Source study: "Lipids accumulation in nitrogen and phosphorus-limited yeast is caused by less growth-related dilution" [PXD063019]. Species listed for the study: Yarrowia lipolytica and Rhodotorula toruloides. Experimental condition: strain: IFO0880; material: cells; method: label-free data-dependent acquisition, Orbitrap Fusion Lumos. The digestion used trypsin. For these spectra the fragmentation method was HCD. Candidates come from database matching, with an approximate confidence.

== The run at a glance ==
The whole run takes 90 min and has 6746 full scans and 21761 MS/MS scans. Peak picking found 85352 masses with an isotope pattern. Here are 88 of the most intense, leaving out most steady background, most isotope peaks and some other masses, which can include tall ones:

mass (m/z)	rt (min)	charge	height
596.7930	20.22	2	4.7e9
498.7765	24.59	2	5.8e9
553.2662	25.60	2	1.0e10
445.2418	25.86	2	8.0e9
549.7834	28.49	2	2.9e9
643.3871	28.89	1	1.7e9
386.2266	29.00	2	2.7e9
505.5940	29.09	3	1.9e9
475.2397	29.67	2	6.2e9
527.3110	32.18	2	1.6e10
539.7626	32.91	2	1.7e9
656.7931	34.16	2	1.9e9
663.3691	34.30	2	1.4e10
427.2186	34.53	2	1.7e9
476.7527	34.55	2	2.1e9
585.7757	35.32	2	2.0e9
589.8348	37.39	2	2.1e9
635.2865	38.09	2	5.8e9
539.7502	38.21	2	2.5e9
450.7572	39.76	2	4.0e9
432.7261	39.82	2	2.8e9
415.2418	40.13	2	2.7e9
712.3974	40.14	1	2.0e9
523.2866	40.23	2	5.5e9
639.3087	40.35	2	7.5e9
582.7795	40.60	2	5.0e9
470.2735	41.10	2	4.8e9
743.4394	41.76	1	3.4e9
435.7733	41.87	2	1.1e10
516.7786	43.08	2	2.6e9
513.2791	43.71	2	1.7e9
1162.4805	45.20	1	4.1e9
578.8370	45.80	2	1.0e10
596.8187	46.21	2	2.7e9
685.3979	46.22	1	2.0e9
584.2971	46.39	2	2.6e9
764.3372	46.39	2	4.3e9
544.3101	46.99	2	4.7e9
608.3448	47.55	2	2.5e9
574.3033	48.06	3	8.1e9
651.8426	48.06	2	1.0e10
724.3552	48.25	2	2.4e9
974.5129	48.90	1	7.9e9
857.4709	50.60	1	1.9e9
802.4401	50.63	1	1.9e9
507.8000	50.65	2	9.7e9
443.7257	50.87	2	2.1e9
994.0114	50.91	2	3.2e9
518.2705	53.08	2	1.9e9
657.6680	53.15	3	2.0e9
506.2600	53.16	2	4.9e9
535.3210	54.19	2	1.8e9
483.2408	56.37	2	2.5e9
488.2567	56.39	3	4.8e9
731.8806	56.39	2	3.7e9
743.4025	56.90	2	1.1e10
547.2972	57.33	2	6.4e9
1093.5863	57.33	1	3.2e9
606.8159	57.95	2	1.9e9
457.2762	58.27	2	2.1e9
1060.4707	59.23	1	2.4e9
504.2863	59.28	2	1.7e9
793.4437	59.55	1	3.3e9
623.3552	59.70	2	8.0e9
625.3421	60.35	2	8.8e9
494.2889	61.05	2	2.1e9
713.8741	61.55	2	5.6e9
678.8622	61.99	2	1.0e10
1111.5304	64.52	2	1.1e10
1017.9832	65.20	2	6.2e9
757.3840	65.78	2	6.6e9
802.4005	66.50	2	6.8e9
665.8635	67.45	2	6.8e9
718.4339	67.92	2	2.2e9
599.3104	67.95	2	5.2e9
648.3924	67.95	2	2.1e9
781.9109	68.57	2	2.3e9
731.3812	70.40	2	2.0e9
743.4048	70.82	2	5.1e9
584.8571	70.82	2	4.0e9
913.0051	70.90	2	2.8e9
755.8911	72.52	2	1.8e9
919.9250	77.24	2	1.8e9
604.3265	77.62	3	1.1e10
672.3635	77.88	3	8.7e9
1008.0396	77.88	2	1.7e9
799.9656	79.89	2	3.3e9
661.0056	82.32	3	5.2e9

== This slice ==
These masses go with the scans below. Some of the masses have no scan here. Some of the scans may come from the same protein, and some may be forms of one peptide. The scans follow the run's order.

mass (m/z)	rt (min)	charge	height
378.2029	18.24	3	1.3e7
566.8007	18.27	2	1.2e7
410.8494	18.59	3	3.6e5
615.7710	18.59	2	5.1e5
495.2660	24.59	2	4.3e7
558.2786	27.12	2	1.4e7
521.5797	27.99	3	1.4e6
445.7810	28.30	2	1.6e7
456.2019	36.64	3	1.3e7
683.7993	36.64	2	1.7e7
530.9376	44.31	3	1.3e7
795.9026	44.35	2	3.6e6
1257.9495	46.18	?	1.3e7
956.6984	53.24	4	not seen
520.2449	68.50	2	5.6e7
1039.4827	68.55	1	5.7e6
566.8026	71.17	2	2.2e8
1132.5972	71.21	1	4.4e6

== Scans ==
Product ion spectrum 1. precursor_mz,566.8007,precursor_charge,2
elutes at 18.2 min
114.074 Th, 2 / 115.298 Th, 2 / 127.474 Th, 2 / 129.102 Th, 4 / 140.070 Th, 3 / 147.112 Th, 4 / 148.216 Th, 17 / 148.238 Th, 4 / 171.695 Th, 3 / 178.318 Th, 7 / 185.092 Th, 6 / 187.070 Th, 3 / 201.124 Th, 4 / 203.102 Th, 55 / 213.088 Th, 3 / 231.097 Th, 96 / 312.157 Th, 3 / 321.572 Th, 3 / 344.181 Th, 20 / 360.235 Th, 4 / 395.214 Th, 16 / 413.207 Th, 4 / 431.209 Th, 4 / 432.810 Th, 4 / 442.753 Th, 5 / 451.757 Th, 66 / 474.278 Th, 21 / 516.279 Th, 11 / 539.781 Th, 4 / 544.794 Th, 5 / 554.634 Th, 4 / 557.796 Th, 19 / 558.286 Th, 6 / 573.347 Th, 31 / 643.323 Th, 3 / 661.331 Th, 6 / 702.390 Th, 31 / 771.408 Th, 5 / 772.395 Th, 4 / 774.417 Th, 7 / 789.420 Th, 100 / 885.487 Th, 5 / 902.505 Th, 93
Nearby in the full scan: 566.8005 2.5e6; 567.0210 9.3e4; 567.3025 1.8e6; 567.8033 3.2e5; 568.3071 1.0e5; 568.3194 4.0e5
Putative peptide: TELSEVNGRK, very high, 99%
Protein: BY PROTMAP: gi|472588334|gb|EMS25806.1| lupus La protein [Rhodosporidium toruloides NP11] gi|647396121|emb|CDR38144.1| RHTO0S03e04522g1_1 [Rhodosporidium toruloides] (FGENESH: predicted gene_1.683, A0A0K3C894)
Peaks accounted for:
- 129.102: y1-H2O+
- 147.112: y1+
- 201.124: int. LS
- 203.102: a2+
- 213.088: b2-H2O+
- 231.097: b2+
- 344.181: b3+
- 360.235: y3+
- 395.214: y7++
- 413.207: b4-H2O+
- 431.209: b4+
- 442.753: y8-H2O++
- 451.757: y8++
- 474.278: y4+
- 516.279: y9++
- 557.796: precursor-H2O++
- 558.286: precursor-NH3++
- 573.347: y5+
- 702.390: y6+
- 771.408: y7-H2O+
- 772.395: y7-NH3+
- 789.420: y7+
- 902.505: y8+

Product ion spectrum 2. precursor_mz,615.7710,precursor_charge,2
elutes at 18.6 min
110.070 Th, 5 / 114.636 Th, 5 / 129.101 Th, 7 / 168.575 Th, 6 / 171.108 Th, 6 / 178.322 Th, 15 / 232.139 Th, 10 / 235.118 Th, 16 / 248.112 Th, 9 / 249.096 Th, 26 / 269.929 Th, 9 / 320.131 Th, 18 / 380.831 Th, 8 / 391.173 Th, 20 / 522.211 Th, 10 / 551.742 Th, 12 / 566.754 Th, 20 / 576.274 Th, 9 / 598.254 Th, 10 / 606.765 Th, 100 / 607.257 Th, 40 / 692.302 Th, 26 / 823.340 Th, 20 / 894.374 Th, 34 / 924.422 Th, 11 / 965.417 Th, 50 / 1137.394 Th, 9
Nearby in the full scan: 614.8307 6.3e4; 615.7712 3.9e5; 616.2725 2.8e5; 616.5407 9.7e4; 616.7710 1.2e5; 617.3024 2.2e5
Putative peptide: QHAAMMEAEGR, very high, 99%
Protein: chitin synthase (AAT19DRAFT_15828, A0A2T0A4Z1)
Peaks accounted for:
- 110.070: imm H
- 232.139: y2+
- 248.112: b2-H2O+
- 249.096: b2-NH3+
- 320.131: b3-NH3+
- 391.173: b4-NH3+
- 522.211: b5-NH3+
- 551.742: y10++
- 606.765: precursor-H2O++
- 607.257: precursor-NH3++
- 692.302: y6+
- 823.340: y7+
- 894.374: y8+
- 965.417: y9+

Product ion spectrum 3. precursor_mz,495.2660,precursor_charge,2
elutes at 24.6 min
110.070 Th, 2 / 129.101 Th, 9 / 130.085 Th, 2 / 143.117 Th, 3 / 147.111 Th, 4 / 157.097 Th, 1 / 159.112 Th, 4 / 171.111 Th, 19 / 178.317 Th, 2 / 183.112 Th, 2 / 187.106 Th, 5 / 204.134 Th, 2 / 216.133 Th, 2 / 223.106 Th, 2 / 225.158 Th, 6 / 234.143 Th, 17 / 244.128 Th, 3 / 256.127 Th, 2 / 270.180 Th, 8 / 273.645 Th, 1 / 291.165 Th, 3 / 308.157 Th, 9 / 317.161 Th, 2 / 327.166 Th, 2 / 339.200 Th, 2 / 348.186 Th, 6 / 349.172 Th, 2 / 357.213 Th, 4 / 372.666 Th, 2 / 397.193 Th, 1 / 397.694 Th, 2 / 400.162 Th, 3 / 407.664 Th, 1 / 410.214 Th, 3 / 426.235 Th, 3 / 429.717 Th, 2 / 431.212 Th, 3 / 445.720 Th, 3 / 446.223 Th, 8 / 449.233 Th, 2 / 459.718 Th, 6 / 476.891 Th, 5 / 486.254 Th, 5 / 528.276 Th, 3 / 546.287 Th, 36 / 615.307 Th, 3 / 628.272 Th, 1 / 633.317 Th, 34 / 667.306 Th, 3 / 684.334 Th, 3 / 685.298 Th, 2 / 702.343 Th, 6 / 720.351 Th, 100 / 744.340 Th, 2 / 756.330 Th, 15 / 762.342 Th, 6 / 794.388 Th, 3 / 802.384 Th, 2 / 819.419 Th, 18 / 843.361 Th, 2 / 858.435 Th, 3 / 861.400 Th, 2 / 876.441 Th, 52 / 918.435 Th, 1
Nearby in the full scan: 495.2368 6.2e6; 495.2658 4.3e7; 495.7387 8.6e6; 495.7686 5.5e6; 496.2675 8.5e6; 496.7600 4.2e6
Putative peptide: LGVSSPTGSGK, very high, 99%
Protein: RHTO0S14e05072g1_1 (RHTO0S_14e05072g, A0A061BDT3)
Peaks accounted for:
- 129.101: y1-H2O+
- 130.085: y1-NH3+
- 143.117: a2+
- 147.111: y1+
- 157.097: int. GV
- 171.111: b2+
- 187.106: y2-NH3+
- 204.134: y2+
- 244.128: int. GVS
- 256.127: int. PTG
- 270.180: b3+
- 273.645: y6++
- 291.165: y3+
- 308.157: y7-H2O++
- 317.161: y7++
- 339.200: b4-H2O+
- 348.186: y4+
- 357.213: b4+
- 410.214: y9++
- 426.235: b5-H2O+
- 429.717: y10-H2O++
- 449.233: y5+
- 486.254: precursor-H2O++
- 528.276: y6-H2O+
- 546.287: y6+
- 615.307: y7-H2O+
- 633.317: y7+
- 702.343: y8-H2O+
- 720.351: y8+
- 802.384: y9-NH3+
- 819.419: y9+
- 858.435: y10-H2O+
- 876.441: y10+

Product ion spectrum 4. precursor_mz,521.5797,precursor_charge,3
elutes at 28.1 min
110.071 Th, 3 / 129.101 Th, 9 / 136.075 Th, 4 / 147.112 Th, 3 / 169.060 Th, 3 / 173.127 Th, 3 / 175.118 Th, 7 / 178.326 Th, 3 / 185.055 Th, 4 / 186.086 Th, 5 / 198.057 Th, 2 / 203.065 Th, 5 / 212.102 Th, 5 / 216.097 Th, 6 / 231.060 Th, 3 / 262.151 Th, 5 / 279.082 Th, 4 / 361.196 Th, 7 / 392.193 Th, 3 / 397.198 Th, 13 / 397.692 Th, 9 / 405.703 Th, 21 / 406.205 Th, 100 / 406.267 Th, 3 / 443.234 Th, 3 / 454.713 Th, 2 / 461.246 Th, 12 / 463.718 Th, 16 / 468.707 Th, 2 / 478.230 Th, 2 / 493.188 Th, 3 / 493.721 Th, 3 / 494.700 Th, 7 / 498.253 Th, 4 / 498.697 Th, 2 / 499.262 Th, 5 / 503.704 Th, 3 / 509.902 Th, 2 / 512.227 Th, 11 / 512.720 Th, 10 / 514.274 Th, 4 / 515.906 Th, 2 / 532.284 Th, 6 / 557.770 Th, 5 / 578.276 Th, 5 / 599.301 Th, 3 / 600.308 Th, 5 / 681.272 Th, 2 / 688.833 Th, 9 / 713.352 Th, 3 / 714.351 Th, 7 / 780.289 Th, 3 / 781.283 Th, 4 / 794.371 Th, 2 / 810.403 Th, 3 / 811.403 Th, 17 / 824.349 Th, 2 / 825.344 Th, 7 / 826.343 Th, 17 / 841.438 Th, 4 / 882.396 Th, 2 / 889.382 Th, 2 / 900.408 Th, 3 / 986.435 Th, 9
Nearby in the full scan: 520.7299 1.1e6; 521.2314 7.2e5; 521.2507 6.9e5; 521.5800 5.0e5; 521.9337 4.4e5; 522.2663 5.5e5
Putative peptide: unassigned

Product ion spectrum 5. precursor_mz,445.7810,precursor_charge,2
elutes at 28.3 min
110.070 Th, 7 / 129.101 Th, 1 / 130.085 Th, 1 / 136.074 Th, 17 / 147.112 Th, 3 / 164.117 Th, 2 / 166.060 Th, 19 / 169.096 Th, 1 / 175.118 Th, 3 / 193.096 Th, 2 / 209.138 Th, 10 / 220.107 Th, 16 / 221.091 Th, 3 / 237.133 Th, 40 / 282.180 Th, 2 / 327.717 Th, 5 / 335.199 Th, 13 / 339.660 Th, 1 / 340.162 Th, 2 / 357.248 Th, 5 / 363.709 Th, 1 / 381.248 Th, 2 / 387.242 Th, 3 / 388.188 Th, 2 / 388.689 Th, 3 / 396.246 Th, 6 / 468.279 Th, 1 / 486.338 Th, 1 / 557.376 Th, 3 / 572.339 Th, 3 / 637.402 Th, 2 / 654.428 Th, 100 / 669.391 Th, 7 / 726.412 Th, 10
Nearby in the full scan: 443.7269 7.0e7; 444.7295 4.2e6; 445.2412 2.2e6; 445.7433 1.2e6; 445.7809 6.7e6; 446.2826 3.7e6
Putative peptide: VHPAIVVR, very high, 99%
Protein: 60S ribosomal protein l23 (FGENESH: predicted gene_9.274, A0A061AUT5)
Peaks accounted for:
- 110.070: imm H
- 169.096: int. PA
- 175.118: y1+
- 209.138: a2+
- 237.133: b2+
- 282.180: int. PAI
- 327.717: y6++
- 381.248: int. PAIV
- 396.246: y7++
- 486.338: y4+
- 557.376: y5+
- 637.402: y6-NH3+
- 654.428: y6+

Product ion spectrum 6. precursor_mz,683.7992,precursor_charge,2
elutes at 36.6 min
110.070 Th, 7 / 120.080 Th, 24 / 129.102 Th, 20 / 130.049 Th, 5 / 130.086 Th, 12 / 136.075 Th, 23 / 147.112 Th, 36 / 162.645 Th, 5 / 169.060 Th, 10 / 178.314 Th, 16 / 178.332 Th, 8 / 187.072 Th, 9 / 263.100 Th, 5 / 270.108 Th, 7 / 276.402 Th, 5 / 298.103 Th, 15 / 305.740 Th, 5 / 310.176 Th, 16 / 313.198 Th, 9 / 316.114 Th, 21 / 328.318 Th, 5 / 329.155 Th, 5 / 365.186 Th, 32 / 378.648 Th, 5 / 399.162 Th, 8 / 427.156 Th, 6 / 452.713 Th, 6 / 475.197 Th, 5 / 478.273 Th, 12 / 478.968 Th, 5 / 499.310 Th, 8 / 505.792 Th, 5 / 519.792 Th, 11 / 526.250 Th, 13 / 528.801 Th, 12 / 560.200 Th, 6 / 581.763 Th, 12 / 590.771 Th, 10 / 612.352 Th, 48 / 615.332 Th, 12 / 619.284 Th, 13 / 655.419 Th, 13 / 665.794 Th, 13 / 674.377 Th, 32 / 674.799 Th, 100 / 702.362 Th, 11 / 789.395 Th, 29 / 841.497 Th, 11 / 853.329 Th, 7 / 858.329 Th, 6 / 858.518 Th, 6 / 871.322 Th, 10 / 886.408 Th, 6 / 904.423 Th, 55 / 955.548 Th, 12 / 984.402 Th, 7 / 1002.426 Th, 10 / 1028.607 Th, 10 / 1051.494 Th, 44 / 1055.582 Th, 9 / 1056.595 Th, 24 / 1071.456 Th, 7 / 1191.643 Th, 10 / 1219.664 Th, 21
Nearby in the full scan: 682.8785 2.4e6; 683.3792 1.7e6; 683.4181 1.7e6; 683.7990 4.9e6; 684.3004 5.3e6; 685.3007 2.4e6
Putative peptide: EGEFDSSHISMK, very high, 99%
Protein: chitin synthase (AAT19DRAFT_15828, A0A2T0A4Z1)
Peaks accounted for:
- 110.070: imm H
- 120.080: imm F
- 129.102: y1-H2O+
- 130.086: y1-NH3+
- 147.112: y1+
- 169.060: b2-H2O+
- 187.072: b2+
- 298.103: b3-H2O+
- 316.114: b3+
- 365.186: y3+
- 427.156: int. DSSH
- 452.713: y8++
- 478.273: y4+
- 526.250: y9++
- 560.200: b5-H2O+
- 581.763: y10-H2O++
- 590.771: y10++
- 615.332: y5+
- 619.284: y11++
- 674.799: precursor-H2O++
- 702.362: y6+
- 789.395: y7+
- 871.322: b8-H2O+
- 886.408: y8-H2O+
- 904.423: y8+
- 984.402: b9-H2O+
- 1002.426: b9+
- 1051.494: y9+
- 1071.456: b10-H2O+

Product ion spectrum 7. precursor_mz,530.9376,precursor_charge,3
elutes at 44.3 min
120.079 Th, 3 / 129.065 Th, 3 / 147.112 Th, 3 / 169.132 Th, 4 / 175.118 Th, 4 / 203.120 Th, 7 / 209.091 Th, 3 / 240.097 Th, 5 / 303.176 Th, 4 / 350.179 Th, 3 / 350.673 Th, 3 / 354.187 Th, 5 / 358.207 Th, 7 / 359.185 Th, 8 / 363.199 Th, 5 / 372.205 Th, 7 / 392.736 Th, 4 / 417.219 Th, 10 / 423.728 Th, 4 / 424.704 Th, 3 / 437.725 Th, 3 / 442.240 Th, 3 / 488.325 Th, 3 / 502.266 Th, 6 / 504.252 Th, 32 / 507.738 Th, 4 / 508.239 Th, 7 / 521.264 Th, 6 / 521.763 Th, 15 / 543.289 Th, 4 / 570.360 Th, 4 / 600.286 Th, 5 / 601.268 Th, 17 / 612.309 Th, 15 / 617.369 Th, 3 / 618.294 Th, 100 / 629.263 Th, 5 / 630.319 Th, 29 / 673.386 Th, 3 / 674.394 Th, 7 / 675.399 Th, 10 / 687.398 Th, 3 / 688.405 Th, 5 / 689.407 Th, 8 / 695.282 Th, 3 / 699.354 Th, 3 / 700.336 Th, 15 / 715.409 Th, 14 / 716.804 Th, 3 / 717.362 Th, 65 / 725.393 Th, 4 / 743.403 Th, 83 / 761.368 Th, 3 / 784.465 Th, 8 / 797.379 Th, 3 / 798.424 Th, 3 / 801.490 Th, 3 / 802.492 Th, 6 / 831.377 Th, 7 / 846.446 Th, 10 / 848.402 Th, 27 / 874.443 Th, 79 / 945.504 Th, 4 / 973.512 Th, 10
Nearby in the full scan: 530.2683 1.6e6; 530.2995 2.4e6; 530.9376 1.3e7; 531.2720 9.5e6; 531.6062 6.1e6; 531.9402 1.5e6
Putative peptide: GRDITSLMVNSNQR, very high, 99%
Protein: chitin synthase (AAT19DRAFT_15828, A0A2T0A4Z1)
Peaks accounted for:
- 175.118: y1+
- 303.176: y2+
- 350.179: y6-H2O++
- 350.673: y6-NH3++
- 359.185: y6++
- 363.199: b7-H2O++
- 372.205: b7++
- 417.219: y3+
- 424.704: y7++
- 437.725: b8++
- 442.240: b4+
- 504.252: y4+
- 543.289: b5+
- 600.286: y5-H2O+
- 601.268: y5-NH3+
- 612.309: b6-H2O+
- 618.294: y5+
- 630.319: b6+
- 699.354: y6-H2O+
- 700.336: y6-NH3+
- 715.409: a7+
- 717.362: y6+
- 725.393: b7-H2O+
- 743.403: b7+
- 831.377: y7-NH3+
- 846.446: a8+
- 848.402: y7+
- 874.443: b8+
- 973.512: b9+

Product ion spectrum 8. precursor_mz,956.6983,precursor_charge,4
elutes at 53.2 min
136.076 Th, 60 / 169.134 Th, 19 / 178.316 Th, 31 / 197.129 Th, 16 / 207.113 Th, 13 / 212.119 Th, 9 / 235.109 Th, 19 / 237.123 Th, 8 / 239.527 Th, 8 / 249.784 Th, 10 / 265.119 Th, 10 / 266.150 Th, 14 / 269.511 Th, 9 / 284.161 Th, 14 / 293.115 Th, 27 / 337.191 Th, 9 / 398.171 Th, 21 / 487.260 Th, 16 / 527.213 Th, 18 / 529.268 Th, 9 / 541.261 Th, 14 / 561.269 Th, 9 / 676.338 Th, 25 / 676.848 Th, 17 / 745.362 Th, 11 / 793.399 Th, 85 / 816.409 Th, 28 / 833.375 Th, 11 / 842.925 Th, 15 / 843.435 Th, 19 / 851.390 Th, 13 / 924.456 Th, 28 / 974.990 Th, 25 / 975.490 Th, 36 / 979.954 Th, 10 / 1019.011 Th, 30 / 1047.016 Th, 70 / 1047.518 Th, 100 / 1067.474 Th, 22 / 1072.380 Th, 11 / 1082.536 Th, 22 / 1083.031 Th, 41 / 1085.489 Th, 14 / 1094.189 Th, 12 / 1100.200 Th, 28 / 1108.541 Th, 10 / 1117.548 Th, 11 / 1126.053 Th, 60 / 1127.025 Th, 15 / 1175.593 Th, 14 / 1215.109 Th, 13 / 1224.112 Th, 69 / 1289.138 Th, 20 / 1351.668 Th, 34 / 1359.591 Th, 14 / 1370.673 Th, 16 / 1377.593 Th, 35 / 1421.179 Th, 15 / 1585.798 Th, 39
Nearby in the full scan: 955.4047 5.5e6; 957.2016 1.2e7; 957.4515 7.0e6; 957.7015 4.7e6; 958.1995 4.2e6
Putative peptide: YAYEPTSTATYEPVSAGSTYVPHPSSLHQSQPSQR, high, 90%
Protein: receptor protein-tyrosine kinase (FGENESH: predicted gene_7.425, A0A0K3CEN5)
Peaks accounted for:
- 136.076: imm Y
- 169.134: int. PV-CO
- 197.129: int. PV
- 207.113: a2+
- 235.109: b2+
- 237.123: int. TY-CO
- 265.119: int. TY
- 266.150: int. PVS-H2O
- 284.161: int. PVS
- 293.115: int. YE
- 398.171: b3+
- 487.260: y4+
- 527.213: b4+
- 529.268: y14+++
- 676.338: y12++
- 793.399: y14++
- 816.409: y23+++
- 842.925: y15++
- 924.456: y16++
- 974.990: y17++
- 975.490: y17++ M+1
- 1047.016: y19++
- 1047.518: y19++ M+1
- 1067.474: b10-H2O+
- 1082.536: y20++
- 1083.031: y20++ M+1
- 1085.489: b10+
- 1117.548: y21-NH3++
- 1126.053: y21++
- 1175.593: y22++
- 1215.109: y23-H2O++
- 1224.112: y23++
- 1351.668: y12+
- 1359.591: b12-H2O+
- 1377.593: b12+
- 1585.798: y14+

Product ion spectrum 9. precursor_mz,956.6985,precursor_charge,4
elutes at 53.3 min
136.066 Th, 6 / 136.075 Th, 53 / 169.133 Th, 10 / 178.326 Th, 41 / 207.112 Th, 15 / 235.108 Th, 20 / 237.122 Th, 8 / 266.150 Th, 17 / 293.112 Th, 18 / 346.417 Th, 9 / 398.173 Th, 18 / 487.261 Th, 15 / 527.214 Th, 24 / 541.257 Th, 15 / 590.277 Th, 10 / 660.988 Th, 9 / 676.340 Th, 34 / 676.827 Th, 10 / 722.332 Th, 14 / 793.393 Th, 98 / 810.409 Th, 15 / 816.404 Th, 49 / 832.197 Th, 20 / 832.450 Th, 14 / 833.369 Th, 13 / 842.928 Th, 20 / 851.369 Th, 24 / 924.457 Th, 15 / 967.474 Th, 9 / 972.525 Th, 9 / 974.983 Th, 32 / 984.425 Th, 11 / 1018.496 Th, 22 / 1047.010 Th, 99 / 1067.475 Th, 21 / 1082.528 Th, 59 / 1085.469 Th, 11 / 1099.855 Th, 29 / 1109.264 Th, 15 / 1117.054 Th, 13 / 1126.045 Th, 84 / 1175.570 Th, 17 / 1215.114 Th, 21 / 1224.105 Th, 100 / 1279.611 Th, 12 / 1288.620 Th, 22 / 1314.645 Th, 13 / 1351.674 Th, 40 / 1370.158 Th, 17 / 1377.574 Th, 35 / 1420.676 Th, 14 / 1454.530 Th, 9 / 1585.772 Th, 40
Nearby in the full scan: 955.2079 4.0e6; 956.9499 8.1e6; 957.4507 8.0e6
The same precursor as scan 8 and at about the same time. Recurring here: scan 8's y16++, y17++, y19++, y20++, y21++, y22++, y23++ and y23+++.
Putative peptide: YAYEPTSTATYEPVSAGSTYVPHPSSLHQSQPSQR, very high, 99%
Protein: receptor protein-tyrosine kinase (FGENESH: predicted gene_7.425, A0A0K3CEN5)
Peaks accounted for:
- 136.075: imm Y
- 207.112: a2+
- 235.108: b2+
- 293.112: int. YE
- 398.173: b3+
- 487.261: y4+
- 527.214: b4+
- 676.340: y12++
- 793.393: y14++
- 816.404: y23+++
- 842.928: y15++
- 924.457: y16++
- 967.474: y8+
- 974.983: y17++
- 984.425: b9+
- 1018.496: y18++
- 1047.010: y19++
- 1067.475: b10-H2O+
- 1082.528: y20++
- 1085.469: b10+
- 1099.855: y31+++
- 1117.054: y21-H2O++
- 1126.045: y21++
- 1175.570: y22++
- 1215.114: y23-H2O++
- 1224.105: y23++
- 1279.611: y24-H2O++
- 1288.620: y24++
- 1351.674: y12+
- 1370.158: y25++
- 1377.574: b12+
- 1420.676: y26++
- 1585.772: y14+

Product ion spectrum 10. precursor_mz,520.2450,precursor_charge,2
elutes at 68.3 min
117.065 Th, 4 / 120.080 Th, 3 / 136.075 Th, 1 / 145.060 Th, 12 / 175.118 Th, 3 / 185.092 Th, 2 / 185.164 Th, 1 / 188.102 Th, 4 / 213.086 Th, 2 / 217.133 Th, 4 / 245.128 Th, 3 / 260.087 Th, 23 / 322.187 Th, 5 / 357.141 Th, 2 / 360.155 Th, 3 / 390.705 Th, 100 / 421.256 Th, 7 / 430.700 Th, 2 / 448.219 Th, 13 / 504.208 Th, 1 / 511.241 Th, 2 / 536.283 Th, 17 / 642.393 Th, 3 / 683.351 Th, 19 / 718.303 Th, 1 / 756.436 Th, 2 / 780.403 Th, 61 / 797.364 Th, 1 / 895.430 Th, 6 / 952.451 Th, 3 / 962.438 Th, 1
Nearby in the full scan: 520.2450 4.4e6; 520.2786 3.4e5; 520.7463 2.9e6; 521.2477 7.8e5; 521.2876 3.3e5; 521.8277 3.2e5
Putative peptide: SGDPFDVFR, very high, 99%
Protein: RHTO0S07e07074g1_1 (RHTO0S_07e07074g, A0A061B813)
Peaks accounted for:
- 117.065: a2+
- 120.080: imm F
- 145.060: b2+
- 175.118: y1+
- 185.092: int. DP-CO
- 213.086: int. DP
- 217.133: int. PF-CO
- 245.128: int. PF
- 260.087: b3+
- 322.187: y2+
- 357.141: b4+
- 360.155: int. DPF
- 390.705: y6++
- 421.256: y3+
- 448.219: y7++
- 504.208: b5+
- 511.241: precursor-H2O++
- 536.283: y4+
- 683.351: y5+
- 718.303: b7+
- 780.403: y6+
- 895.430: y7+
- 952.451: y8+

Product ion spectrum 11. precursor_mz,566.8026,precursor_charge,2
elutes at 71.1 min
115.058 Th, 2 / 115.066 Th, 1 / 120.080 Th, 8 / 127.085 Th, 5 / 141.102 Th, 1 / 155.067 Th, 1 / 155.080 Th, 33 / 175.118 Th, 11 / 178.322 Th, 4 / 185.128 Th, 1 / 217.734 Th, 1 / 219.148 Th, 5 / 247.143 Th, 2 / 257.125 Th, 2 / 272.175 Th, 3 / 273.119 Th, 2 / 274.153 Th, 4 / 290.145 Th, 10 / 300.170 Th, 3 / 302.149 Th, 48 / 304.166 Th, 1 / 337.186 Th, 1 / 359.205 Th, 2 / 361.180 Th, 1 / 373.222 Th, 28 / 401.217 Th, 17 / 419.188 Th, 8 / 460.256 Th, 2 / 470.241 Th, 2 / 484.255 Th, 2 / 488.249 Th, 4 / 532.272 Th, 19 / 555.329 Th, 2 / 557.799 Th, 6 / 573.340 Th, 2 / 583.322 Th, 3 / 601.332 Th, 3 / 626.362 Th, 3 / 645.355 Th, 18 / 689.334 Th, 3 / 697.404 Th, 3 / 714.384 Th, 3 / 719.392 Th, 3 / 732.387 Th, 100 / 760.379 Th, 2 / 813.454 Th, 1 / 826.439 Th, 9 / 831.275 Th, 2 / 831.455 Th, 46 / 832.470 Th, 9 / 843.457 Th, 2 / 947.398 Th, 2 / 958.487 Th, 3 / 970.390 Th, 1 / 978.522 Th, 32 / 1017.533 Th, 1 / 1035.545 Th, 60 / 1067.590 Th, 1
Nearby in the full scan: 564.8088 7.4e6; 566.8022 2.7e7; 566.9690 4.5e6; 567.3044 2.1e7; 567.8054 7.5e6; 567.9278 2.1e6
Putative peptide: PGFVSLLEDR, very high, 99%
Protein: BY PROTMAP: gi|472588334|gb|EMS25806.1| lupus La protein [Rhodosporidium toruloides NP11] gi|647396121|emb|CDR38144.1| RHTO0S03e04522g1_1 [Rhodosporidium toruloides] (FGENESH: predicted gene_1.683, A0A0K3C894)
Peaks accounted for:
- 120.080: imm F
- 127.085: a2+
- 155.080: b2+
- 175.118: y1+
- 219.148: int. FV-CO
- 247.143: int. FV
- 273.119: y2-NH3+
- 274.153: a3+
- 290.145: y2+
- 302.149: b3+
- 304.166: int. GFV
- 373.222: a4+
- 401.217: b4+
- 419.188: y3+
- 460.256: a5+
- 470.241: b5-H2O+
- 488.249: b5+
- 532.272: y4+
- 557.799: precursor-H2O++
- 573.340: a6+
- 583.322: b6-H2O+
- 601.332: b6+
- 645.355: y5+
- 732.387: y6+
- 831.455: y7+
- 843.457: b8+
- 958.487: b9+
- 978.522: y8+
- 1017.533: y9-H2O+
- 1035.545: y9+

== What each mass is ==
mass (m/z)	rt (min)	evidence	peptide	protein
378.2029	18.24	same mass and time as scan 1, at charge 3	TELSEVNGRK	BY PROTMAP: gi|472588334|gb|EMS25806.1| lupus La protein [Rhodosporidium toruloides NP11] gi|647396121|emb|CDR38144.1| RHTO0S03e04522g1_1 [Rhodosporidium toruloides] (A0A0K3C894)
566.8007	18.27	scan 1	TELSEVNGRK	BY PROTMAP: gi|472588334|gb|EMS25806.1| lupus La protein [Rhodosporidium toruloides NP11] gi|647396121|emb|CDR38144.1| RHTO0S03e04522g1_1 [Rhodosporidium toruloides] (A0A0K3C894)
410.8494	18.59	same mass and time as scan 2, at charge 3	QHAAMMEAEGR	chitin synthase (A0A2T0A4Z1)
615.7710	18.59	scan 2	QHAAMMEAEGR	chitin synthase (A0A2T0A4Z1)
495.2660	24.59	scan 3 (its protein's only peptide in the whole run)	LGVSSPTGSGK	RHTO0S14e05072g1_1 (A0A061BDT3) (rests on one peptide)
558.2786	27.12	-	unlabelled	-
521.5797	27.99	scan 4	unlabelled	-
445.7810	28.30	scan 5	VHPAIVVR	60S ribosomal protein l23 (A0A061AUT5)
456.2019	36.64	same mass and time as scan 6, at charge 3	EGEFDSSHISMK	chitin synthase (A0A2T0A4Z1)
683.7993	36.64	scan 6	EGEFDSSHISMK	chitin synthase (A0A2T0A4Z1)
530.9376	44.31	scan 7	GRDITSLMVNSNQR	chitin synthase (A0A2T0A4Z1)
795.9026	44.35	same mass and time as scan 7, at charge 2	GRDITSLMVNSNQR	chitin synthase (A0A2T0A4Z1)
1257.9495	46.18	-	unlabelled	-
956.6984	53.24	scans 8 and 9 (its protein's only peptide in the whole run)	YAYEPTSTATYEPVSAGSTYVPHPSSLHQSQPSQR	receptor protein-tyrosine kinase (A0A0K3CEN5) (rests on one peptide)
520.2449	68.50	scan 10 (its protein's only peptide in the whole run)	SGDPFDVFR	RHTO0S07e07074g1_1 (A0A061B813) (rests on one peptide)
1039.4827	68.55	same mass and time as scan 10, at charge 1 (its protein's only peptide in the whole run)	SGDPFDVFR	RHTO0S07e07074g1_1 (A0A061B813) (rests on one peptide)
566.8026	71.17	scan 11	PGFVSLLEDR	BY PROTMAP: gi|472588334|gb|EMS25806.1| lupus La protein [Rhodosporidium toruloides NP11] gi|647396121|emb|CDR38144.1| RHTO0S03e04522g1_1 [Rhodosporidium toruloides] (A0A0K3C894)
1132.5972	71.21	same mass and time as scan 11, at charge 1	PGFVSLLEDR	BY PROTMAP: gi|472588334|gb|EMS25806.1| lupus La protein [Rhodosporidium toruloides NP11] gi|647396121|emb|CDR38144.1| RHTO0S03e04522g1_1 [Rhodosporidium toruloides] (A0A0K3C894)

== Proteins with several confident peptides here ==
- Scans 1 and 11: 2 peptides of BY PROTMAP: gi|472588334|gb|EMS25806.1| lupus La protein [Rhodosporidium toruloides NP11] gi|647396121|emb|CDR38144.1| RHTO0S03e04522g1_1 [Rhodosporidium toruloides] (FGENESH: predicted gene_1.683, A0A0K3C894). These scans cover residues 408-417 and 492-501 of its 565 residues.
- Scans 2, 6 and 7: 3 peptides of chitin synthase (AAT19DRAFT_15828, A0A2T0A4Z1). These scans cover residues 183-193, 547-560 and 1248-1259 of its 1536 residues.